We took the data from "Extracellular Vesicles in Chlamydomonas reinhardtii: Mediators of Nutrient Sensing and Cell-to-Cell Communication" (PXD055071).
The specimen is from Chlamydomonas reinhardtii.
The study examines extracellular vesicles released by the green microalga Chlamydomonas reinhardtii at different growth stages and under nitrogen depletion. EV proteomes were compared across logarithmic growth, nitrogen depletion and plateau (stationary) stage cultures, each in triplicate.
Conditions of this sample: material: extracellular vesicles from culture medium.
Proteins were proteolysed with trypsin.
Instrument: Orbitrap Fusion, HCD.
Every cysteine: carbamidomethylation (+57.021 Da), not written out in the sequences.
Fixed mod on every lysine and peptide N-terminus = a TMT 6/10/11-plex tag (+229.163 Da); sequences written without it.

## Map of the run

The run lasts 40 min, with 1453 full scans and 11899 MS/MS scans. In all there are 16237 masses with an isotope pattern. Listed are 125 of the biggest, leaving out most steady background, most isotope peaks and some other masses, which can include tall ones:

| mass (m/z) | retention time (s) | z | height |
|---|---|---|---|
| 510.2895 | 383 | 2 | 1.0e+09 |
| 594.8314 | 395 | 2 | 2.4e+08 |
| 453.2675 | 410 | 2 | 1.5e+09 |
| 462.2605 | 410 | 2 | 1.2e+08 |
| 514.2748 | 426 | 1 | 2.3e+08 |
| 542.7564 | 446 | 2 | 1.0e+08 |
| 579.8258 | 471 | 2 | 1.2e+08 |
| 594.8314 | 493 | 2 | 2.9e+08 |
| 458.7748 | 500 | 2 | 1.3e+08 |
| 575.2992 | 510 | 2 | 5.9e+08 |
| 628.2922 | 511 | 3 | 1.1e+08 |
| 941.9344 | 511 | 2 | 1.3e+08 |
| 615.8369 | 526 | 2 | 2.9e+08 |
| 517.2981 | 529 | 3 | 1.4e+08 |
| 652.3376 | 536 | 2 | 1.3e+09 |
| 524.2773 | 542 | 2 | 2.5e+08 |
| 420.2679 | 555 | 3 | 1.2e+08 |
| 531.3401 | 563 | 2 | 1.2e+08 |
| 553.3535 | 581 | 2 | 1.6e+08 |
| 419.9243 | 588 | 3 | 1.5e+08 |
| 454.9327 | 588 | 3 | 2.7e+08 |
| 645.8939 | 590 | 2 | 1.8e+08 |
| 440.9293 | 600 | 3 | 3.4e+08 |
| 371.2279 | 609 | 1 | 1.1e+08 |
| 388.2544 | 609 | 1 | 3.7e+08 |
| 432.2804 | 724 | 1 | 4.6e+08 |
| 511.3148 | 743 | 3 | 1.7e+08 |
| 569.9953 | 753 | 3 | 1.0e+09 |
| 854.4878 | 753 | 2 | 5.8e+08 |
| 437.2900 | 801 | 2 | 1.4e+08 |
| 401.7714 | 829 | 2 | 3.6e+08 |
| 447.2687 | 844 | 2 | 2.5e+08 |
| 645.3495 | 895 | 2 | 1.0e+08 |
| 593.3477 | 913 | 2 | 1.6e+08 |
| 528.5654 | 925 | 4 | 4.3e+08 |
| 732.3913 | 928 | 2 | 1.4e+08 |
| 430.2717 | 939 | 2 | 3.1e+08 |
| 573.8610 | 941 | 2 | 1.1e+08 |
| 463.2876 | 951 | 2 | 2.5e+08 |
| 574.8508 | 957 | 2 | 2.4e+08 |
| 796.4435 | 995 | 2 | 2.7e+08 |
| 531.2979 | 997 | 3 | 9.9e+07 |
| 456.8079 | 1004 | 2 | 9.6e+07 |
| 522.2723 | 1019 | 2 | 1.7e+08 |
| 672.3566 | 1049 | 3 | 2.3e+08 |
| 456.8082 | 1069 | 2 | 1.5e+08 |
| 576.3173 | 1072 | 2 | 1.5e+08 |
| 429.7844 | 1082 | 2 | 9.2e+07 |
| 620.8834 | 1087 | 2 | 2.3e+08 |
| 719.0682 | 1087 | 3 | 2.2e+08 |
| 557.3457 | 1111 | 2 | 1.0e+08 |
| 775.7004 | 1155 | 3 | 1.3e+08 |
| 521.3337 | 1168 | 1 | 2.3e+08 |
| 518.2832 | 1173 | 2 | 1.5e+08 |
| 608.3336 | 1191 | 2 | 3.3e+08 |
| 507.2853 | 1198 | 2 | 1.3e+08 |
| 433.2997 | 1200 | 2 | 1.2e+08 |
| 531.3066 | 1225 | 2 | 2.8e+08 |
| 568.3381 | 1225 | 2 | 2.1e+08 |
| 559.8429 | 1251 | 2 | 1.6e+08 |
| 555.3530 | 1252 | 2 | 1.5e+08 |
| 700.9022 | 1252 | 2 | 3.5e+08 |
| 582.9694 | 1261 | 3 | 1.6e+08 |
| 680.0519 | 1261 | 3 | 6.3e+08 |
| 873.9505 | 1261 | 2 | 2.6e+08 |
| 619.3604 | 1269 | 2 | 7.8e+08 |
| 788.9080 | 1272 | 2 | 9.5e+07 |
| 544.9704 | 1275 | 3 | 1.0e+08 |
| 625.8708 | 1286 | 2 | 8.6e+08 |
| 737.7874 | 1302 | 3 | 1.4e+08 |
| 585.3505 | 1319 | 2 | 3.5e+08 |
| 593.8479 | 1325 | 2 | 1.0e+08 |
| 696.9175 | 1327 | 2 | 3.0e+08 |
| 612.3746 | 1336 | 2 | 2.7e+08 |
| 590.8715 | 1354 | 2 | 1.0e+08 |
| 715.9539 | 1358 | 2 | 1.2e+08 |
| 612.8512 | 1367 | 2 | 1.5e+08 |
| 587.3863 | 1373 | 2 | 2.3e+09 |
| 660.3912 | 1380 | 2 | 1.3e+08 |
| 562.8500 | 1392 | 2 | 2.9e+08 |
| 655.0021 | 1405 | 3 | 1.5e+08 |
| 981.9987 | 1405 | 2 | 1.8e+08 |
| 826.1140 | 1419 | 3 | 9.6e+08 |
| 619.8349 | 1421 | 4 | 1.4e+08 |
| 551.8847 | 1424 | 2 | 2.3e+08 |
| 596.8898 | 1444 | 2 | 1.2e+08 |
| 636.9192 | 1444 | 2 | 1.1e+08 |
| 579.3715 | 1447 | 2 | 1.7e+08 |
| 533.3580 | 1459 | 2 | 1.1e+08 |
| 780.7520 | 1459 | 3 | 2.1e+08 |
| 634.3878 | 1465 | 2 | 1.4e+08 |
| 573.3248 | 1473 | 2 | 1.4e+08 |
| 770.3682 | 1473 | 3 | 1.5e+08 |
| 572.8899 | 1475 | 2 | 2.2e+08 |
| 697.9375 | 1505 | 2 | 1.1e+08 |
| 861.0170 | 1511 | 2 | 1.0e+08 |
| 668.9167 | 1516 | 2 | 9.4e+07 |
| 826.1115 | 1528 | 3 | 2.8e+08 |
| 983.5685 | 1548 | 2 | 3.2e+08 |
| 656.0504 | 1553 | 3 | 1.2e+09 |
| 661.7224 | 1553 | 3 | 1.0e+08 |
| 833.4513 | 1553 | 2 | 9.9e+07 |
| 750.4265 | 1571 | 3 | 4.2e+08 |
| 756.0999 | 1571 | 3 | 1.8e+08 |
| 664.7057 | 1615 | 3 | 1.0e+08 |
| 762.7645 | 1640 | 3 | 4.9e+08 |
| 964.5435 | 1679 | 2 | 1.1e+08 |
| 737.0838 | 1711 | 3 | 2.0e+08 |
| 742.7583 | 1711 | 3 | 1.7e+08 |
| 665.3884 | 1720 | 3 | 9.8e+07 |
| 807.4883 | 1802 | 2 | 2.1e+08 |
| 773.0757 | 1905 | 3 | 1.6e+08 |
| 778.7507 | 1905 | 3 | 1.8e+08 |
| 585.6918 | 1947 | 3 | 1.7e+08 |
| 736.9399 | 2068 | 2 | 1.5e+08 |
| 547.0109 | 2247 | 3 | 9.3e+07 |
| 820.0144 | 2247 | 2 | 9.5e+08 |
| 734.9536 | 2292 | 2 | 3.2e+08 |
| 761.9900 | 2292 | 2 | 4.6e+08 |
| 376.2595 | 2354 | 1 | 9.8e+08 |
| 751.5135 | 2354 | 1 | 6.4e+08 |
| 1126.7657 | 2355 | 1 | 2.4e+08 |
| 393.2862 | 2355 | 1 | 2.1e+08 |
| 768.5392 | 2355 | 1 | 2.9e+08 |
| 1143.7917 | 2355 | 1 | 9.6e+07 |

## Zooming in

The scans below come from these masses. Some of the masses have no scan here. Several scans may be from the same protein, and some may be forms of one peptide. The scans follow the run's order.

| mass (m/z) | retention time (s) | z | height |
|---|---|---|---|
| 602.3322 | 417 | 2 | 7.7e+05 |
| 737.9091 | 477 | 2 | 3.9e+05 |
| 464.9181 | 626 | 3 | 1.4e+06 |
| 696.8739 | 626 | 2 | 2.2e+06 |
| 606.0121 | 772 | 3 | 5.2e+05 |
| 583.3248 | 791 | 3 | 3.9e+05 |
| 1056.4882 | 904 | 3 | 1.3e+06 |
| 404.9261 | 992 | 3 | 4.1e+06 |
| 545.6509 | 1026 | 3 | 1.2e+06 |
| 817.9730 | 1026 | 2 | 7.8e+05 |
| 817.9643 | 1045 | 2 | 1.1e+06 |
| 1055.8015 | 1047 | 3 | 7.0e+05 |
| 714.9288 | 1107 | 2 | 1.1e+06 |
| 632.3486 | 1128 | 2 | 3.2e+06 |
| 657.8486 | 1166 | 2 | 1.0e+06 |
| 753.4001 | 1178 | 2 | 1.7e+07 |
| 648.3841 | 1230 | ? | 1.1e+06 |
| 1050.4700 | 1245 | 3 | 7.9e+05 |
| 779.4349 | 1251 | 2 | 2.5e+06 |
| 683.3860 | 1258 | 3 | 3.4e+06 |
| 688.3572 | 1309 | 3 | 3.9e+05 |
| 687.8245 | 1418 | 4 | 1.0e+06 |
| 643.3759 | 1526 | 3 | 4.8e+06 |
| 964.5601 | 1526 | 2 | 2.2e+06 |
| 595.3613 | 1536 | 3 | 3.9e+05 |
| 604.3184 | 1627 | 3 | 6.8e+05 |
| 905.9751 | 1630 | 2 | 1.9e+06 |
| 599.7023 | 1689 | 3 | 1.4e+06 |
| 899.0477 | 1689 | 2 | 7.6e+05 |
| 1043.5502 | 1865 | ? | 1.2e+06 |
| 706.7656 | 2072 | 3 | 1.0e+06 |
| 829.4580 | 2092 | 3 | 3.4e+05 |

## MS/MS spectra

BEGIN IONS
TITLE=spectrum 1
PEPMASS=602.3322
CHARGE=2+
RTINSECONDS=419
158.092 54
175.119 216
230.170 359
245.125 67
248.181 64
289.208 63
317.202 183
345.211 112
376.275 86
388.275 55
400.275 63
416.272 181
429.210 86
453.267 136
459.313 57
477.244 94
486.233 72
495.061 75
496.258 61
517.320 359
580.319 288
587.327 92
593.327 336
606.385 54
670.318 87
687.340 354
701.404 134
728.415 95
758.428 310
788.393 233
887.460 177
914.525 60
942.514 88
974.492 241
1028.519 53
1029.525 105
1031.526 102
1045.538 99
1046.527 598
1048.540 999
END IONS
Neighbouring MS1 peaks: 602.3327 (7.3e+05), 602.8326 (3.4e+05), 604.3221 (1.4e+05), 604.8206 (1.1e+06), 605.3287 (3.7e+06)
Annotation:
175.119,y1 +R
687.340,y7
788.393,y8 +T
887.460,y9 +V
317.202,b1 +S
416.272,b2 +V
517.320,b3 +T
701.404,b5 +PS
758.428,b6 +G
942.514,b8 +PS
158.092,y1-NH3
245.125,y2-NH3
429.210,y4-NH3
486.233,y5-NH3
670.318,y7-NH3
289.208,a1
388.275,a2
593.327,p-H2O^2
230.170,tag ion
Best match: SVTPSGPSSR (prob. 99%)
From: Uncharacterized protein (CHLRE_09g387900v5, A0A2K3DDQ0)

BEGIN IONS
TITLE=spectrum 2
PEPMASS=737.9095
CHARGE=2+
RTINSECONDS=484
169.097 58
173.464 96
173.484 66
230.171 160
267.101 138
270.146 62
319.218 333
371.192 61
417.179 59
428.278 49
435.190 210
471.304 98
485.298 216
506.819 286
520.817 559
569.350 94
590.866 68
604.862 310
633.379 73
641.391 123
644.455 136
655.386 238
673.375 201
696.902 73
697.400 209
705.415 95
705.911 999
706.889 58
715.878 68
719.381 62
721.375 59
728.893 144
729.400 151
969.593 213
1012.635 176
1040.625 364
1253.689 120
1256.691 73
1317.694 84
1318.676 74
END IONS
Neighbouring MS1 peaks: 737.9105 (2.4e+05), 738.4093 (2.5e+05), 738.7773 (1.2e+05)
Annotation:
267.101,y2 +TM(ox)
435.190,y4 +PA
644.455,b2 +GK
969.593,b5 +PNN
485.298,b5^2
1040.625,b6 +A
520.817,b6^2
569.350,b7^2 +P
604.862,b8^2 +A
655.386,b9^2 +T
371.192,y4-CH4SO
417.179,y4-H2O
1012.635,a6
705.911,p-CH4SO^2
729.400,p-NH3^2
169.097,AP internal
270.146,PAT internal
230.171,tag ion
Best match: GKPNNAPATM(ox) (prob. 99%)
From: Uncharacterized protein (CHLRE_06g284600v5, A8J276)

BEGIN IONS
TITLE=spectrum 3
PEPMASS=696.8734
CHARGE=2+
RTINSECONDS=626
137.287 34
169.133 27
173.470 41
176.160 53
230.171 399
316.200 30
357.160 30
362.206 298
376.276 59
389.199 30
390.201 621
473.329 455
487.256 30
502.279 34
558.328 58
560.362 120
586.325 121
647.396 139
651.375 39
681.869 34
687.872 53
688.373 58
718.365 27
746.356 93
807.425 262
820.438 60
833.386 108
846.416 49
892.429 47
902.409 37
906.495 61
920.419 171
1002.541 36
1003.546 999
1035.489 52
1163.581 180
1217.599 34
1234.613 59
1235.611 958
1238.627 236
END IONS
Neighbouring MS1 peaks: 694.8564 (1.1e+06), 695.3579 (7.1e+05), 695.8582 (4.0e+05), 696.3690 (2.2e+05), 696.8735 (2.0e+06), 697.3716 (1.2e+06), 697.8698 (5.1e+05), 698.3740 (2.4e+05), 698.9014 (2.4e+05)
Annotation:
376.276,y1 +K
473.329,y2 +P
560.362,y3 +S
647.396,y4 +S
807.425,y5 +C
906.495,y6 +V
1003.546,y7 +P
502.279,y7^2
390.201,b1 +C
487.256,b2 +P
586.325,b3 +V
746.356,b4 +C
833.386,b5 +S
920.419,b6 +S
902.409,b6-H2O
362.206,a1
558.328,a3
892.429,a6
687.872,p-H2O^2
357.160,PVC internal
230.171,tag ion
688.373,p-H2O^2 iso1
Best match: CPVCSSPK (prob. 99%)
From: Uncharacterized protein (CHLRE_06g284600v5, A8J276)

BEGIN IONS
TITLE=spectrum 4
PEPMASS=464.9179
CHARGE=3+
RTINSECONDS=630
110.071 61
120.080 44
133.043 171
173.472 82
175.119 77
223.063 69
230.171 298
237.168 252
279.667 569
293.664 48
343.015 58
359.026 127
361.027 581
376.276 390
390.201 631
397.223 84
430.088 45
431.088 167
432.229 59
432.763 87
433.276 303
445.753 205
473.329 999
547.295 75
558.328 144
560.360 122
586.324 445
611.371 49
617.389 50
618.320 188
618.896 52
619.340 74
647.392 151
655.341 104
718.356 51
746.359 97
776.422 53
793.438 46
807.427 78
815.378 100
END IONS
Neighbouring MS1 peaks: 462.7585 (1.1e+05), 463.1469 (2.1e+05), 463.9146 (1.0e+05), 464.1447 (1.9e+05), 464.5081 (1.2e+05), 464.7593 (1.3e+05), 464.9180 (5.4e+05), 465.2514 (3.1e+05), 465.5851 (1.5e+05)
The same neutral mass as scan 3, at another charge and at about the same time. Recurring here: that scan's b1, b3, b4, y1, y2, y3, y4 and y5.
Annotation:
376.276,y1 +K
473.329,y2 +P
237.168,y2^2
560.360,y3 +S
647.392,y4 +S
807.427,y5 +C
390.201,b1 +C
586.324,b3 +PV
746.359,b4 +C
815.378,b5-H2O
558.328,a3
718.356,a4
133.043,immonium C(cam)
230.171,tag ion
Best match: CPVCSSPK (prob. 99%)
From: Uncharacterized protein (CHLRE_06g284600v5, A8J276)

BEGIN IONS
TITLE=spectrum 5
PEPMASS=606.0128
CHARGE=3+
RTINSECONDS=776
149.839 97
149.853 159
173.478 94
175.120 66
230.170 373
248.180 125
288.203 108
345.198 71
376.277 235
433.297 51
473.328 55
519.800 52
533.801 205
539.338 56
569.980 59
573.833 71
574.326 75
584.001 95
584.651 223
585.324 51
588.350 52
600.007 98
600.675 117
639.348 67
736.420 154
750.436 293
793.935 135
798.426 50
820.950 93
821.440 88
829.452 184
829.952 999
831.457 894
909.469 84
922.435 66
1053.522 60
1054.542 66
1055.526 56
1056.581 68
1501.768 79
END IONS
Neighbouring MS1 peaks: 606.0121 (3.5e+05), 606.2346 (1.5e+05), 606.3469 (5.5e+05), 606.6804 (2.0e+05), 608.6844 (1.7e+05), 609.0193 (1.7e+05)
Annotation:
376.277,y1 +K
539.338,y2 +Y
750.436,y4 +PN
736.420,y9^2
345.198,b1 +D
533.801,b6^2
639.348,b8^2 +PN
600.007,p-H2O^3
230.170,tag ion
Best match: DGSGYKPNYK (prob. 90%)
From: Protein kinase domain-containing protein (CHLRE_07g325754v5, A0A2K3DJG7)

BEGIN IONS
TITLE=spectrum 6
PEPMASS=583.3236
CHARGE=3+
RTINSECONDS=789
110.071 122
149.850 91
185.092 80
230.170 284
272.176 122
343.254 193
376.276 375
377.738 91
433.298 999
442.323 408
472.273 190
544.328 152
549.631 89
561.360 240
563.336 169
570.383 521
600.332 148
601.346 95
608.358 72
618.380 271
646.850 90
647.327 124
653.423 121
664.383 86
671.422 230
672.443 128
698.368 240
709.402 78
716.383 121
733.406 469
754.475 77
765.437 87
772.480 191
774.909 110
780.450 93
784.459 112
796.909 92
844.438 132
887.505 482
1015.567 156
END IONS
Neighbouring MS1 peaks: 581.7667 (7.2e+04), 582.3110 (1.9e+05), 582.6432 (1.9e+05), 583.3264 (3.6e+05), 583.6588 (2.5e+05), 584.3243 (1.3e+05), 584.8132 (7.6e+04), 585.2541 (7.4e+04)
Annotation:
376.276,y1 +K
433.298,y2 +G
561.360,y3 +Q
618.380,y4 +G
733.406,y5 +N(deam)
343.254,b1 +L
442.323,b2 +V
570.383,b3 +Q
671.422,b4 +T
772.480,b5 +T
887.505,b6 +D
1015.567,b7 +Q
544.328,y3-NH3
601.346,y4-NH3
716.383,y5-NH3
844.438,y6-NH3
653.423,b4-H2O
754.475,b5-H2O
230.170,tag ion
Best match: LVQTTDQN(deam)GQGK (prob. 99%)
From: Centromere protein J C-terminal domain-containing protein (CHLRE_06g303200v5, A0A2K3DR82)

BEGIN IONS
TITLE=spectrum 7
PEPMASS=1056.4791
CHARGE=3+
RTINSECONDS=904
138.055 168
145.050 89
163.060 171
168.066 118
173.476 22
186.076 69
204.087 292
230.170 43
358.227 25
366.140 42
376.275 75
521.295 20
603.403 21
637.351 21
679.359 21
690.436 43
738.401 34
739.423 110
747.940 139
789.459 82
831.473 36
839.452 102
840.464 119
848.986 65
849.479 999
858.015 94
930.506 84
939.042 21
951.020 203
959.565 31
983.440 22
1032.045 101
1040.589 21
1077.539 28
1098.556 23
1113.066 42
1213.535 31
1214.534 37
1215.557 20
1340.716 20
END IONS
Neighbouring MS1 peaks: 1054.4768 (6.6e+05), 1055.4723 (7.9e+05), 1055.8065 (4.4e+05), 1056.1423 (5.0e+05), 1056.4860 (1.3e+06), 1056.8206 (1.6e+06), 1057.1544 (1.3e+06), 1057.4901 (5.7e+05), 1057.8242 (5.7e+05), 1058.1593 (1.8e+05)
Annotation:
376.275,y1 +K
637.351,y3 +CT
738.401,y4 +T
839.452,y5 +T
1098.556,y7 +CV
679.359,b4
983.440,b7 +SGC
1213.535,b9 +TE
230.170,tag ion
1214.534,b9 iso1
Best match: YTGQSGCTEFEETGSGM(ox)CVTTCTK selected as M+2 (prob. 90%)
From: Uncharacterized protein (CHLRE_09g392319v5, A8J064)

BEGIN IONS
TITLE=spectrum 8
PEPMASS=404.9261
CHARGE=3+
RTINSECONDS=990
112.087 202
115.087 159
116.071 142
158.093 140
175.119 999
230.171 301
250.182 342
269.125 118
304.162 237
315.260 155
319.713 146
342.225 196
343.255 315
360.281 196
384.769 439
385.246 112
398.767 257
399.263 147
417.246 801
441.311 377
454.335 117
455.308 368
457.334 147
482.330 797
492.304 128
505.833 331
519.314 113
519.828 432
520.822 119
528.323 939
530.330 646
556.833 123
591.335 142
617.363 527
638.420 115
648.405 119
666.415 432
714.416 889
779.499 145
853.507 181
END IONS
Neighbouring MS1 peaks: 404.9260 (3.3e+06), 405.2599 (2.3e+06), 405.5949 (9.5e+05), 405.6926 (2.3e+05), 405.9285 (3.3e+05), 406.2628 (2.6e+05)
Annotation:
175.119,y1 +R
304.162,y2 +E
417.246,y3 +L
530.330,y4 +L
617.363,y5 +S
714.416,y6 +P
343.255,b1 +I
250.182,b2^2 +R
342.225,b4^2 +PS
398.767,b5^2 +L
455.308,b6^2 +L
519.828,b7^2 +E
158.093,y1-NH3
482.330,b2-NH3
666.415,b4-NH3
779.499,b5-NH3
315.260,a1
112.087,immonium R-NH3
230.171,tag ion
Best match: IRPSLLER (prob. 99%)
From: AP-1 complex subunit gamma (CHLRE_16g676650v5, A0A2K3CVC5)

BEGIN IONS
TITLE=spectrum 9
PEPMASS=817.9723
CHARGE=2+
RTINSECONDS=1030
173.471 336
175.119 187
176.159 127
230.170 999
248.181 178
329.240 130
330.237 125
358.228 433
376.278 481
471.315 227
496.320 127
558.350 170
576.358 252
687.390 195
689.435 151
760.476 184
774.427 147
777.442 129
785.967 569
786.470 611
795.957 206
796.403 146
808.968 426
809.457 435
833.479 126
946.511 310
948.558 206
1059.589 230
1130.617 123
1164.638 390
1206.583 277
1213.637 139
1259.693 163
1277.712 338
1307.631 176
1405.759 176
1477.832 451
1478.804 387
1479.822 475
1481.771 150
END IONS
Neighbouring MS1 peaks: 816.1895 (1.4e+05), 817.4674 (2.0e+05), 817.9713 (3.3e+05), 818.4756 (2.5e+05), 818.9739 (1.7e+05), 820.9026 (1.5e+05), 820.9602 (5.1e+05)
Annotation:
376.278,y1 +K
576.358,y3 +AE
689.435,y4 +I
760.476,y5 +A
948.558,y7 +ST
1164.638,y9 +SE
1277.712,y10 +I
358.228,b1 +Q
471.315,b2 +I
558.350,b3 +S
687.390,b4 +E
774.427,b5 +S
946.511,b7 +TA
1059.589,b8 +I
1130.617,b9 +A
1259.693,b10 +E
330.237,a1
808.968,p-H2O^2
809.457,p-NH3^2
230.170,tag ion
Best match: QISESTAIAEK (prob. 99%)
From: Dynein gamma chain, flagellar outer arm (ODA2, Q39575)

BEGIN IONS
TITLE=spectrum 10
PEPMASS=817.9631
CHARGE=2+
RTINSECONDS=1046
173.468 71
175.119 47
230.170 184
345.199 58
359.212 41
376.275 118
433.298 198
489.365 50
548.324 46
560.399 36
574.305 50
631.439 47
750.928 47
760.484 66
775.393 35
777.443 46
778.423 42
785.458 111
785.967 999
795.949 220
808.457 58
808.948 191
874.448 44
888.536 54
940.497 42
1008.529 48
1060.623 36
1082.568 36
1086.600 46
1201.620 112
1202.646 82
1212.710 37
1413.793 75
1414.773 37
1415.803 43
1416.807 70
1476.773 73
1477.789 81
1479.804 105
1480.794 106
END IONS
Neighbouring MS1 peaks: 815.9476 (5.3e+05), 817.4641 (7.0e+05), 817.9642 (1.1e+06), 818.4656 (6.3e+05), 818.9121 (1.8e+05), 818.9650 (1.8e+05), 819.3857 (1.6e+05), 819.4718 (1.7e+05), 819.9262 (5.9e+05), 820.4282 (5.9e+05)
Annotation:
376.275,y1 +K
489.365,y2 +L
560.399,y3 +A
631.439,y4 +A
760.484,y5 +E
888.536,y6 +Q
359.212,b1 +E
940.497,b6-CH4SO
1082.568,b8-CH4SO
785.967,p-CH4SO^2
808.948,p-H2O^2
230.170,tag ion
Best match: EM(ox)LQQEAALK (prob. 99%)
From: Heat shock protein 90B (HSP90B, A0A220IUF1)

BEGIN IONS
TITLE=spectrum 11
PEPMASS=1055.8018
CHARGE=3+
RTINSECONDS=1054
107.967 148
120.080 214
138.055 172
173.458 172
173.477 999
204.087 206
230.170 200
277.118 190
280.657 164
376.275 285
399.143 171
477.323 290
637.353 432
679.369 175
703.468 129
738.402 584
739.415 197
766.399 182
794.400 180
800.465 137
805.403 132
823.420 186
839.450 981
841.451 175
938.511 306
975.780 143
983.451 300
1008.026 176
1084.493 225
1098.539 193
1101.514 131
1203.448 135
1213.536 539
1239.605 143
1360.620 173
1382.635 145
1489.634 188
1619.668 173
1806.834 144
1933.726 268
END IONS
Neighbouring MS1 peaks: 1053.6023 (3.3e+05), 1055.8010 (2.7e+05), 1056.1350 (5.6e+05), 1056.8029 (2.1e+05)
Annotation:
376.275,y1 +K
477.323,y2 +T
637.353,y3 +C
738.402,y4 +T
839.450,y5 +T
938.511,y6 +V
1098.539,y7 +C
679.369,b4
766.399,b5 +S
823.420,b6 +G
983.451,b7 +C
1084.493,b8 +T
1213.536,b9 +E
1360.620,b10 +F
1489.634,b11 +E
805.403,b6-H2O
277.118,EF internal
120.080,immonium F
230.170,tag ion
Best match: YTGQSGCTEFEETGSGM(ox)CVTTCTK (prob. 99%)
From: Uncharacterized protein (CHLRE_09g392319v5, A8J064)

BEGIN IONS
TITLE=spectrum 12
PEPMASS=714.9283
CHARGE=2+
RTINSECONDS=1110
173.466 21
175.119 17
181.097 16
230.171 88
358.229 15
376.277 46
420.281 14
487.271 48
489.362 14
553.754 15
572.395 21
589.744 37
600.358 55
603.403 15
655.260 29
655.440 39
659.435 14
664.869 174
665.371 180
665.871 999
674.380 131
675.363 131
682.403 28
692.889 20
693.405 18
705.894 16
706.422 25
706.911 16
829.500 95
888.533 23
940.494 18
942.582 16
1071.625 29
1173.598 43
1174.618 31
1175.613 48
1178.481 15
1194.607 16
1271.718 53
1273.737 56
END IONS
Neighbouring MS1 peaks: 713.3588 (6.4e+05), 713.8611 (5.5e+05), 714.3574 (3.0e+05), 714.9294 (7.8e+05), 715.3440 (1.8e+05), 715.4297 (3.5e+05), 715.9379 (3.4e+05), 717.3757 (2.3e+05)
Annotation:
376.277,y1 +K
489.362,y2 +L
603.403,y3 +N
829.500,y5 +PE
942.582,y6 +L
1071.625,y7 +E
358.229,b1 +Q
487.271,b2 +E
600.358,b3 +L
940.494,b6 +PEN
230.171,tag ion
Best match: QELPENLK (prob. 90%)
From: Dynein gamma chain, flagellar outer arm (ODA2, Q39575)

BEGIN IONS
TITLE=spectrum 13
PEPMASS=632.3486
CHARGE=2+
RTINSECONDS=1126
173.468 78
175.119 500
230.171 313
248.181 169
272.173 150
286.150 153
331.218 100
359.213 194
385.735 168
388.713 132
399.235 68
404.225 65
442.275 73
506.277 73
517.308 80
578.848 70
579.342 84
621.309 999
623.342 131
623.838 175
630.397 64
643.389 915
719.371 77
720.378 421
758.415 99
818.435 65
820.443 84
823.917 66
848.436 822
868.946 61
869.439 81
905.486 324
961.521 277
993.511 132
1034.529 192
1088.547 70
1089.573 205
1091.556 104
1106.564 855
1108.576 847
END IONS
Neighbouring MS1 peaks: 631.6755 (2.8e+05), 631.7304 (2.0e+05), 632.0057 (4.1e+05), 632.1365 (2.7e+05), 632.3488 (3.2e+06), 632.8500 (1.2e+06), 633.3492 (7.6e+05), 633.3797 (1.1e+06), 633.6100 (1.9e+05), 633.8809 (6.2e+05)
Annotation:
175.119,y1 +R
643.389,y5
758.415,y6 +D
905.486,y7 +F
359.213,b1 +E
506.277,b2 +F
621.309,b3 +D
720.378,b4 +V
848.436,b5 +Q
961.521,b6 +I
1089.573,b7 +Q
286.150,y2-NH3
399.235,y3-NH3
331.218,a1
820.443,a5
623.342,p-H2O^2
623.838,p-NH3^2
230.171,tag ion
Best match: EFDVQIQR (prob. 99%)
From: Dynein gamma chain, flagellar outer arm (ODA2, Q39575)

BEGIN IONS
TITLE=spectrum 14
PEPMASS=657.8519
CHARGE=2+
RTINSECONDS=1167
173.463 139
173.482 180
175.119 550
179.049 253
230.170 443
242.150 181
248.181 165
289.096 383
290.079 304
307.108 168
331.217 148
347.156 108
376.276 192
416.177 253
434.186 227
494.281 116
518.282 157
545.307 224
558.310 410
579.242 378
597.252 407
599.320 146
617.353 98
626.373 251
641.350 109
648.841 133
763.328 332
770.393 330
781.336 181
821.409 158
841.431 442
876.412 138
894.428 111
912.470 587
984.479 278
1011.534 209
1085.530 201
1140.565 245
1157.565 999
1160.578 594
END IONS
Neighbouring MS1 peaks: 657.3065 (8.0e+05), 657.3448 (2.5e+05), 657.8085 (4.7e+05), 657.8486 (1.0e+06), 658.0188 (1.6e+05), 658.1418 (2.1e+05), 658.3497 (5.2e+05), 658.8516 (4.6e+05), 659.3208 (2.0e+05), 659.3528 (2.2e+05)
Annotation:
175.119,y1 +R
545.307,y5
821.409,y7 +FE
984.479,y8 +Y
331.217,b1 +T
494.281,b2 +Y
641.350,b3 +F
770.393,b4 +E
841.431,b5 +A
912.470,b6 +A
1011.534,b7 +V
648.841,p-H2O^2
242.150,AAV internal
230.170,tag ion
Best match: TYFEAAVER (prob. 99%)
From: Glycoside hydrolase family 42 N-terminal domain-containing protein (CHLRE_02g119700v5, A0A2K3E3L8)

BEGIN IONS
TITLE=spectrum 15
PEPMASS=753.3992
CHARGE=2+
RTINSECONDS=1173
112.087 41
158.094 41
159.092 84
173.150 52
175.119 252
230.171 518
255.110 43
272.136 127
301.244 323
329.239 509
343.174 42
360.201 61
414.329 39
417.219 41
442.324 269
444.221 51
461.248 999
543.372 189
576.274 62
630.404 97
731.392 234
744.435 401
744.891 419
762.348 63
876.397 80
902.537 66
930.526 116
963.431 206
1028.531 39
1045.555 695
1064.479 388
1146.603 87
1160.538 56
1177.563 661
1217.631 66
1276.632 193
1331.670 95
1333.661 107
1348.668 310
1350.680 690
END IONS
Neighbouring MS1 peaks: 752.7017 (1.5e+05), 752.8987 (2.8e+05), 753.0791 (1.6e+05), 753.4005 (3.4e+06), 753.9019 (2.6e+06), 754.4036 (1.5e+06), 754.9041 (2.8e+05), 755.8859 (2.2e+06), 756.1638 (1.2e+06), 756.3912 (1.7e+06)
Annotation:
175.119,y1 +R
360.201,y3 +AN
461.248,y4 +T
576.274,y5 +D
762.348,y6 +W
876.397,y7 +N
963.431,y8 +S
1064.479,y9 +T
1177.563,y10 +L
329.239,b1 +V
442.324,b2 +L
543.372,b3 +T
630.404,b4 +S
930.526,b6 +NW
1045.555,b7 +D
1146.603,b8 +T
1217.631,b9 +A
1331.670,b10 +N
158.094,y1-NH3
272.136,y2-NH3
343.174,y3-NH3
444.221,y4-NH3
1160.538,y10-NH3
1028.531,b7-NH3
301.244,a1
414.329,a2
902.537,a6
744.891,p-NH3^2
112.087,immonium R-NH3
159.092,immonium W
230.171,tag ion
Best match: VLTSNWDTANR (prob. 99%)
From: Uncharacterized protein (CHLRE_09g392319v5, A8J064)

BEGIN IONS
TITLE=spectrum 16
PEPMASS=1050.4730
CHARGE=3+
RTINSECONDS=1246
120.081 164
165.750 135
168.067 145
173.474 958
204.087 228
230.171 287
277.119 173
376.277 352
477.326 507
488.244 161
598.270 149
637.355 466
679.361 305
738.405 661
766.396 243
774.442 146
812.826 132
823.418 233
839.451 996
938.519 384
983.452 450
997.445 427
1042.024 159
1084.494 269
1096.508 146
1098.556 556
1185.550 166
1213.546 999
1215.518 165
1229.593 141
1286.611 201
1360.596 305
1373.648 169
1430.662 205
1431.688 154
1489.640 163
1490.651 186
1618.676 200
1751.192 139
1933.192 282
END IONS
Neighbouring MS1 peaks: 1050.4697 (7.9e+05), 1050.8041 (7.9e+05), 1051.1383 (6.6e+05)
Relative to scan 11, the neutral mass is about 15.99 Da lighter. The peaks in common include scan 11's b11, y1, y2, y3, y4, y5, y6 and y7.
Annotation:
376.277,y1 +K
477.326,y2 +T
637.355,y3 +C
738.405,y4 +T
839.451,y5 +T
938.519,y6 +V
1098.556,y7 +C
1229.593,y8 +M
1286.611,y9 +G
1373.648,y10 +S
1430.662,y11 +G
679.361,b4
766.396,b5 +S
823.418,b6 +G
983.452,b7 +C
1084.494,b8 +T
1213.546,b9 +E
1360.596,b10 +F
1489.640,b11 +E
1618.676,b12 +E
1185.550,a9
277.119,EF internal
120.081,immonium F
230.171,tag ion
1490.651,b11 iso1
Best match: YTGQSGCTEFEETGSGMCVTTCTK (prob. 99%)
From: Uncharacterized protein (CHLRE_09g392319v5, A8J064)

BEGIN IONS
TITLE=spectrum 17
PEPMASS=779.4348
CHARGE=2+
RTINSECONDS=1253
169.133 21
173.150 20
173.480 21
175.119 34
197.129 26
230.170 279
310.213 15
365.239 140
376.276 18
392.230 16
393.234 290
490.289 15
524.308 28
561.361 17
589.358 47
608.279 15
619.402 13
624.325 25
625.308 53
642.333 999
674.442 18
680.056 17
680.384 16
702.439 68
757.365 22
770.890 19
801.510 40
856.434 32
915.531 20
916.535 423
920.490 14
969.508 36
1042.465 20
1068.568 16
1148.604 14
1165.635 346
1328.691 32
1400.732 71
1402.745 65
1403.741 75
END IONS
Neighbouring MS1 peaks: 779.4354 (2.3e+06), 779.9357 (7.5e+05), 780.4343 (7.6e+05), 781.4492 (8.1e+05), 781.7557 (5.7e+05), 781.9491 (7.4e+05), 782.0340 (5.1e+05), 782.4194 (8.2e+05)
Annotation:
175.119,y1 +R
642.333,y6
757.365,y7 +D
856.434,y8 +V
969.508,y9 +L
1165.635,y11 +PV
393.234,b1 +Y
490.289,b2 +P
589.358,b3 +V
702.439,b4 +L
801.510,b5 +V
916.535,b6 +D
625.308,y6-NH3
1148.604,y11-NH3
365.239,a1
561.361,a3
674.442,a4
169.133,PV-CO internal
197.129,PV internal
310.213,PVL internal
524.308,PVLVD internal
230.170,tag ion
Best match: YPVLVDPQGQGR (prob. 99%)
From: Dynein gamma chain, flagellar outer arm (ODA2, Q39575)

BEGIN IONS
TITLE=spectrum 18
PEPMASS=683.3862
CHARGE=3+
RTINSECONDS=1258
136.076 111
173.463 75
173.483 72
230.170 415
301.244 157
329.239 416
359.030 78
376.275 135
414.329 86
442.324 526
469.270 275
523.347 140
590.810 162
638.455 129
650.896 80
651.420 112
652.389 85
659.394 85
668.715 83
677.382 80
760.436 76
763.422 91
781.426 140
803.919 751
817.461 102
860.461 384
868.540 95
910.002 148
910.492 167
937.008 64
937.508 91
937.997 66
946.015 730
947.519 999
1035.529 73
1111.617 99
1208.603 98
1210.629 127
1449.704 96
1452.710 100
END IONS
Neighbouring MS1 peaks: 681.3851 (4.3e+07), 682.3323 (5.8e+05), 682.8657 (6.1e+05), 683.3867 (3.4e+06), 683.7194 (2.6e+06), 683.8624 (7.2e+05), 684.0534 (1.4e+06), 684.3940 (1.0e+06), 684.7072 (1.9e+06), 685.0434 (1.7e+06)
Annotation:
376.275,y1 +K
523.347,y2 +F
652.389,y3 +E
781.426,y4 +E
469.270,y5^2 +R
590.810,y7^2 +QD
803.919,y11^2
860.461,y12^2 +I
329.239,b1 +V
442.324,b2 +I
638.455,b4 +PV
868.540,b6 +TE
1111.617,b8 +QD
763.422,y4-H2O
1035.529,y6-NH3
301.244,a1
414.329,a2
677.382,p-H2O^3
230.170,tag ion
Best match: VIPVTEQDREEFK (prob. 99%)
From: non-specific serine/threonine protein kinase (CHLRE_07g317300v5, A0A2K3DIS2)

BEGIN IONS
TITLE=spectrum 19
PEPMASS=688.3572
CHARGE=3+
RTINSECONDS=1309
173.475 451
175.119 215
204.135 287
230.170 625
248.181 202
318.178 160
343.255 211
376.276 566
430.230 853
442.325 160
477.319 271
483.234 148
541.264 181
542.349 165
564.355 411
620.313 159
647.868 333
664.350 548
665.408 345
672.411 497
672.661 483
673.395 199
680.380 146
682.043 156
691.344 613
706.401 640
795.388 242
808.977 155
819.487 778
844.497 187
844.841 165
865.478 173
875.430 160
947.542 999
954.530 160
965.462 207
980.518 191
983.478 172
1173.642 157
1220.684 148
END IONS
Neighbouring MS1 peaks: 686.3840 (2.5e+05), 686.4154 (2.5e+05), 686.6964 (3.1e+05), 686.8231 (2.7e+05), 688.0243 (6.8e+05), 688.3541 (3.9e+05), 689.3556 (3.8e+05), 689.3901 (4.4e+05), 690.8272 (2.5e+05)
Annotation:
376.276,y1 +K
477.319,y2 +T
564.355,y3 +S
665.408,y4 +T
865.478,y6 +EA
980.518,y7 +D
664.350,b4
795.388,b5 +M
983.478,b7 +ST
691.344,y11-NH3^2
965.462,b7-H2O
230.170,tag ion
Best match: GYVDMSTVDEATSTK selected as M+1 (prob. 99%)
From: Uncharacterized protein (CHLRE_11g467617v5, A0A2K3D7G8)

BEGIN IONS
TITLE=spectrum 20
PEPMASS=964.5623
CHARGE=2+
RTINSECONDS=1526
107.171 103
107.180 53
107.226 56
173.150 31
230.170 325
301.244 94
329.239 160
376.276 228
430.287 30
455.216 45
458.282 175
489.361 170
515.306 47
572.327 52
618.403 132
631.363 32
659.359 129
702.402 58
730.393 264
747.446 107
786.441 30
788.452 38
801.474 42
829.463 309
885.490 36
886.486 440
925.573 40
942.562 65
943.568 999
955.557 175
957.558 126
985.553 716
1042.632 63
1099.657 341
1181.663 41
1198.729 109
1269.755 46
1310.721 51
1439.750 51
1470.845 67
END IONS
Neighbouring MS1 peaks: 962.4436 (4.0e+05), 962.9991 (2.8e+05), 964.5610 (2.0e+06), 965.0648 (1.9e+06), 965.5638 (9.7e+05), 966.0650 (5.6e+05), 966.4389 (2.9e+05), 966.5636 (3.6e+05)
Annotation:
376.276,y1 +K
489.361,y2 +L
618.403,y3 +E
747.446,y4 +E
943.568,y6 +PV
1042.632,y7 +V
1099.657,y8 +G
1198.729,y9 +V
1269.755,y10 +A
1470.845,y13 +GGS
329.239,b1 +V
458.282,b2 +E
515.306,b3 +G
572.327,b4 +G
659.359,b5 +S
730.393,b6 +A
829.463,b7 +V
886.486,b8 +G
985.553,b9 +V
1181.663,b11 +PV
1310.721,b12 +E
1439.750,b13 +E
301.244,a1
430.287,a2
631.363,a5
702.402,a6
957.558,a9
955.557,p-H2O^2
455.216,PVEE internal
230.170,tag ion
Best match: VEGGSAVGVPVEELK (prob. 99%)
From: Centromere protein J C-terminal domain-containing protein (CHLRE_06g303200v5, A0A2K3DR82)

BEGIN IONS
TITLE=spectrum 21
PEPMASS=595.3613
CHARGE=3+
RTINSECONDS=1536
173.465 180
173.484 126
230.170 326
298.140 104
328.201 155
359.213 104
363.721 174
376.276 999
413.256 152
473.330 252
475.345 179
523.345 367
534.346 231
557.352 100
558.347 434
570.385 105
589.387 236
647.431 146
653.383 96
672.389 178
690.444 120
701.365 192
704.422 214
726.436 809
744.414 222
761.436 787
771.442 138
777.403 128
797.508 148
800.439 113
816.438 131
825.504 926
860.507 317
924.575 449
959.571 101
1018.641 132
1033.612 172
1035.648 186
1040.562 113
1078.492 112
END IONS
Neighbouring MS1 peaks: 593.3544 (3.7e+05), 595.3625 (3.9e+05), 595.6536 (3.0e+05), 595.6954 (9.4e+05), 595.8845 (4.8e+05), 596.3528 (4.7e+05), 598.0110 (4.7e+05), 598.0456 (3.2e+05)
Annotation:
376.276,y1 +K
475.345,y2 +V
589.387,y3 +N
704.422,y4 +D
761.436,y5 +G
860.507,y6 +V
959.571,y7 +V
558.347,b3 +TNL
726.436,b5 +PA
825.504,b6 +V
924.575,b7 +V
744.414,y5-NH3
797.508,a6
230.170,tag ion
Best match: TNLPAVVVGDNVK (prob. 99%)
From: Uncharacterized protein (CHLRE_17g734450v5, A8IW44)

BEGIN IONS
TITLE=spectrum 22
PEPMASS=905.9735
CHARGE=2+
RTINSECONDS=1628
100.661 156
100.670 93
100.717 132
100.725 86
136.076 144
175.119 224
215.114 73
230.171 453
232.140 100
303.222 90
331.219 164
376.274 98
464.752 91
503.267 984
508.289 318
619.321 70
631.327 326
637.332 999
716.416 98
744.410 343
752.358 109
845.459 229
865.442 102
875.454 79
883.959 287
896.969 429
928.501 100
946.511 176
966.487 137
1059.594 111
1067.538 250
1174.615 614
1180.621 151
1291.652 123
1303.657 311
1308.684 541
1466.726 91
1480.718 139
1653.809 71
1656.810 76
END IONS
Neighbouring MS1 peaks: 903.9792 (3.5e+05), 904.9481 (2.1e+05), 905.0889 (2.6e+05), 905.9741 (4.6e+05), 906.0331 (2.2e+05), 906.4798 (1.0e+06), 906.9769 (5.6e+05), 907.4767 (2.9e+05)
Annotation:
175.119,y1 +R
232.140,y2 +G
508.289,y4 +YI
637.332,y5 +E
752.358,y6 +D
865.442,y7 +L
966.487,y8 +T
1067.538,y9 +T
1180.621,y10 +L
1308.684,y11 +Q
1480.718,y13 +GD
331.219,b1 +T
503.267,b3 +GD
631.327,b4 +Q
744.410,b5 +L
845.459,b6 +T
946.511,b7 +T
1059.594,b8 +L
1174.615,b9 +D
1303.657,b10 +E
1466.726,b11 +Y
215.114,y2-NH3
619.321,y5-H2O
1291.652,y11-NH3
928.501,b7-H2O
303.222,a1
716.416,a5
896.969,p-H2O^2
136.076,immonium Y
230.171,tag ion
Best match: TGDQLTTLDEYIGR (prob. 99%)
From: Heat shock protein 90B (HSP90B, A0A220IUF1)

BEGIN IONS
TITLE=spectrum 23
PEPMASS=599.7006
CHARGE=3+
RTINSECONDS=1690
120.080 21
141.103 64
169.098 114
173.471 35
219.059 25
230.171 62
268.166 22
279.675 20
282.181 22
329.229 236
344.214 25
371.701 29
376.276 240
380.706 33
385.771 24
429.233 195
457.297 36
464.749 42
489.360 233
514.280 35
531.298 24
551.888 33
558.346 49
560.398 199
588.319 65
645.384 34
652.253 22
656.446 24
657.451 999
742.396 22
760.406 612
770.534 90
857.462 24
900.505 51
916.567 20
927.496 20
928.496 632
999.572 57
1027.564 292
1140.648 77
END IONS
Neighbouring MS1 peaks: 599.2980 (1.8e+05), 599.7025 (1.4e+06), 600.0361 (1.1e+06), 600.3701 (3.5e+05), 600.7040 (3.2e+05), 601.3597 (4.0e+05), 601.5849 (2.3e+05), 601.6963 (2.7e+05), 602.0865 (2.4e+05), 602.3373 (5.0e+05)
Annotation:
376.276,y1 +K
489.360,y2 +I
560.398,y3 +A
657.451,y4 +P
329.229,y4^2
770.534,y5 +L
385.771,y5^2
344.214,b1 +N
457.297,b2 +L
558.346,b3 +T
645.384,b4 +S
760.406,b5 +D
857.462,b6 +P
928.496,b7 +A
1027.564,b8 +V
1140.648,b9 +L
742.396,b5-H2O
900.505,a7
999.572,a8
141.103,PA-CO internal
169.098,PA internal
268.166,PAV internal
282.181,LPA internal
230.171,tag ion
Best match: NLTSDPAVLPAIK (prob. 99%)
From: non-specific serine/threonine protein kinase (CHLRE_01g016570v5, A0A2K3E5W6)

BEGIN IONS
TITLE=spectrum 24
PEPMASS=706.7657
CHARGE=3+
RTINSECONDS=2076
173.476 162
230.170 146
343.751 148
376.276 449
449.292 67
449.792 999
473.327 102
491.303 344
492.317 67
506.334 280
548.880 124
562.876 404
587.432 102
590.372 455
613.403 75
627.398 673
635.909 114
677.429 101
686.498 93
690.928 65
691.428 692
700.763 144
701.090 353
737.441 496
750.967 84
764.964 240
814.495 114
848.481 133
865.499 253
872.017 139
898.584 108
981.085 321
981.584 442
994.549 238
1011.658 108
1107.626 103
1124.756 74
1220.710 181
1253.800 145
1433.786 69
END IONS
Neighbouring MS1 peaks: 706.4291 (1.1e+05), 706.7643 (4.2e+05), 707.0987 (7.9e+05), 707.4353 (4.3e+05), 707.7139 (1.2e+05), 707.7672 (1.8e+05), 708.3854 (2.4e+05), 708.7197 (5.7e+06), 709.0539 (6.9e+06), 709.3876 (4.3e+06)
Annotation:
376.276,y1 +K
491.303,y2 +D
590.372,y3 +V
737.441,y4 +F
865.499,y5 +Q
994.549,y6 +E
1107.626,y7 +L
1220.710,y8 +L
587.432,b1 +K
686.498,b2 +V
343.751,b2^2
898.584,b4 +PD
449.792,b4^2
1011.658,b5 +L
506.334,b5^2
1124.756,b6 +L
562.876,b6^2
1253.800,b7 +E
627.398,b7^2
691.428,b8^2 +Q
764.964,b9^2 +F
814.495,b10^2 +V
872.017,b11^2 +D
848.481,y5-NH3
700.763,p-H2O^3
701.090,p-NH3^3
230.170,tag ion
Best match: KVPDLLEQFVDK (prob. 99%)
From: AP-1 complex subunit gamma (CHLRE_16g676650v5, A0A2K3CVC5)

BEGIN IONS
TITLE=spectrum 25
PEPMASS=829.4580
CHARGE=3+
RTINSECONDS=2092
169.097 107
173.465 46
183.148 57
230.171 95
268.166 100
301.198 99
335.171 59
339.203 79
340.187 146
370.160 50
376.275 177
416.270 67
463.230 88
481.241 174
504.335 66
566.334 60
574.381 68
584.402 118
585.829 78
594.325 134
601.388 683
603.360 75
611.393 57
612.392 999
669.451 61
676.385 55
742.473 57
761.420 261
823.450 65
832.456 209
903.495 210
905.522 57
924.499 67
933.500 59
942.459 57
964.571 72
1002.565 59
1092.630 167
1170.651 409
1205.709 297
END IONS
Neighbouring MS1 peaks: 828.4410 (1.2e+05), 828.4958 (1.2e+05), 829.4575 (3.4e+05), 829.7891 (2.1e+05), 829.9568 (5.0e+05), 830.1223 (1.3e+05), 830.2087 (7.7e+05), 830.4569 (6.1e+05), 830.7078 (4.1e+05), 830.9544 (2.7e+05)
Annotation:
376.275,y1 +K
676.385,y4 +EGN
823.450,y5 +F
924.499,y6 +T
742.473,b6
905.522,b7 +Y
230.171,tag ion
Best match: AGLASLYQESSLLTFEGNK (prob. 90%)
From: Uncharacterized protein (CHLRE_07g316000v5, A8I6D1)

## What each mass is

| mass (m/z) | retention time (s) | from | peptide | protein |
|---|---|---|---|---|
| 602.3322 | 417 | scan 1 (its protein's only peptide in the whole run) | SVTPSGPSSR | Uncharacterized protein (A0A2K3DDQ0) (rests on one peptide) |
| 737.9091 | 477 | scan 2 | GKPNNAPATM(ox) | Uncharacterized protein (A8J276) |
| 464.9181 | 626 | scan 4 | CPVCSSPK | Uncharacterized protein (A8J276) |
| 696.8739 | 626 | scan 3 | CPVCSSPK | Uncharacterized protein (A8J276) |
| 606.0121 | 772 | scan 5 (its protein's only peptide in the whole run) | DGSGYKPNYK | Protein kinase domain-containing protein (A0A2K3DJG7) (rests on one peptide) |
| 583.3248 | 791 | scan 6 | LVQTTDQN(deam)GQGK | Centromere protein J C-terminal domain-containing protein (A0A2K3DR82) |
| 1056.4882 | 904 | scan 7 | YTGQSGCTEFEETGSGM(ox)CVTTCTK selected as M+2 | Uncharacterized protein (A8J064) |
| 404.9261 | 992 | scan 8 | IRPSLLER | AP-1 complex subunit gamma (A0A2K3CVC5) |
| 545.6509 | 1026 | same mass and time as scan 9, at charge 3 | QISESTAIAEK | ODA2 |
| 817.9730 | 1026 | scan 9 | QISESTAIAEK | ODA2 |
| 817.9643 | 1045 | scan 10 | EM(ox)LQQEAALK | HSP90B |
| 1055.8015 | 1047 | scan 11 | YTGQSGCTEFEETGSGM(ox)CVTTCTK | Uncharacterized protein (A8J064) |
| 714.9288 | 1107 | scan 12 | QELPENLK | ODA2 |
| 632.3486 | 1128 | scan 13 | EFDVQIQR | ODA2 |
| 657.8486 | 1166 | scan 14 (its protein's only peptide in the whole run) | TYFEAAVER | Glycoside hydrolase family 42 N-terminal domain-containing protein (A0A2K3E3L8) (rests on one peptide) |
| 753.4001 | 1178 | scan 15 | VLTSNWDTANR | Uncharacterized protein (A8J064) |
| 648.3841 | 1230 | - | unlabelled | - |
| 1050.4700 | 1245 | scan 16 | YTGQSGCTEFEETGSGMCVTTCTK | Uncharacterized protein (A8J064) |
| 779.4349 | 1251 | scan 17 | YPVLVDPQGQGR | ODA2 |
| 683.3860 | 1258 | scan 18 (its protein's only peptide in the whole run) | VIPVTEQDREEFK | non-specific serine/threonine protein kinase (A0A2K3DIS2) (rests on one peptide) |
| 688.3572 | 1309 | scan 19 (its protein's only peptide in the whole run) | GYVDMSTVDEATSTK selected as M+1 | Uncharacterized protein (A0A2K3D7G8) (rests on one peptide) |
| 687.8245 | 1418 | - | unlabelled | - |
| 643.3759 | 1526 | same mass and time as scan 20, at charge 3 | VEGGSAVGVPVEELK | Centromere protein J C-terminal domain-containing protein (A0A2K3DR82) |
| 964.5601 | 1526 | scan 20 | VEGGSAVGVPVEELK | Centromere protein J C-terminal domain-containing protein (A0A2K3DR82) |
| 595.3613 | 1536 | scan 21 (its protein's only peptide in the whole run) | TNLPAVVVGDNVK | Uncharacterized protein (A8IW44) (rests on one peptide) |
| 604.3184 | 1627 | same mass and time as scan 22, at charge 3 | TGDQLTTLDEYIGR | HSP90B |
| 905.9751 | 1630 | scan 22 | TGDQLTTLDEYIGR | HSP90B |
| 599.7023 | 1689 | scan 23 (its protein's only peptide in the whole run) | NLTSDPAVLPAIK | non-specific serine/threonine protein kinase (A0A2K3E5W6) (rests on one peptide) |
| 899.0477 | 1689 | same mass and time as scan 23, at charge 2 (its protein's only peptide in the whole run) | NLTSDPAVLPAIK | non-specific serine/threonine protein kinase (A0A2K3E5W6) (rests on one peptide) |
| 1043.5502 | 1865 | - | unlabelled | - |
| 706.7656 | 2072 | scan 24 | KVPDLLEQFVDK | AP-1 complex subunit gamma (A0A2K3CVC5) |
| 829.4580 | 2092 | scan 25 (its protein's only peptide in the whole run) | AGLASLYQESSLLTFEGNK | Uncharacterized protein (A8I6D1) (rests on one peptide) |

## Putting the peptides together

- Scans 2, 3 and 4: 2 peptides of Uncharacterized protein (CHLRE_06g284600v5, A8J276). These scans cover residues 79-86 and 99-108 of its 117 residues.
- Scans 6 and 20: 2 peptides of Centromere protein J C-terminal domain-containing protein (CHLRE_06g303200v5, A0A2K3DR82). These scans cover residues 539-550 and 792-806 of its 2574 residues.
- Scans 7, 11, 15 and 16: 2 peptides of Uncharacterized protein (CHLRE_09g392319v5, A8J064). These scans cover residues 577-587 and 912-935 of its 951 residues.
- Scans 8 and 24: 2 peptides of AP-1 complex subunit gamma (CHLRE_16g676650v5, A0A2K3CVC5). These scans cover residues 166-177 and 580-587 of its 876 residues.
- Scans 9, 12, 13 and 17: 4 peptides of Dynein gamma chain, flagellar outer arm (ODA2, Q39575). These scans cover residues 1929-1936, 3086-3096, 3353-3360 and 3445-3456 of its 4485 residues.
- Scans 10 and 22: 2 peptides of Heat shock protein 90B (HSP90B, A0A220IUF1). These scans cover residues 452-461 and 542-555 of its 819 residues.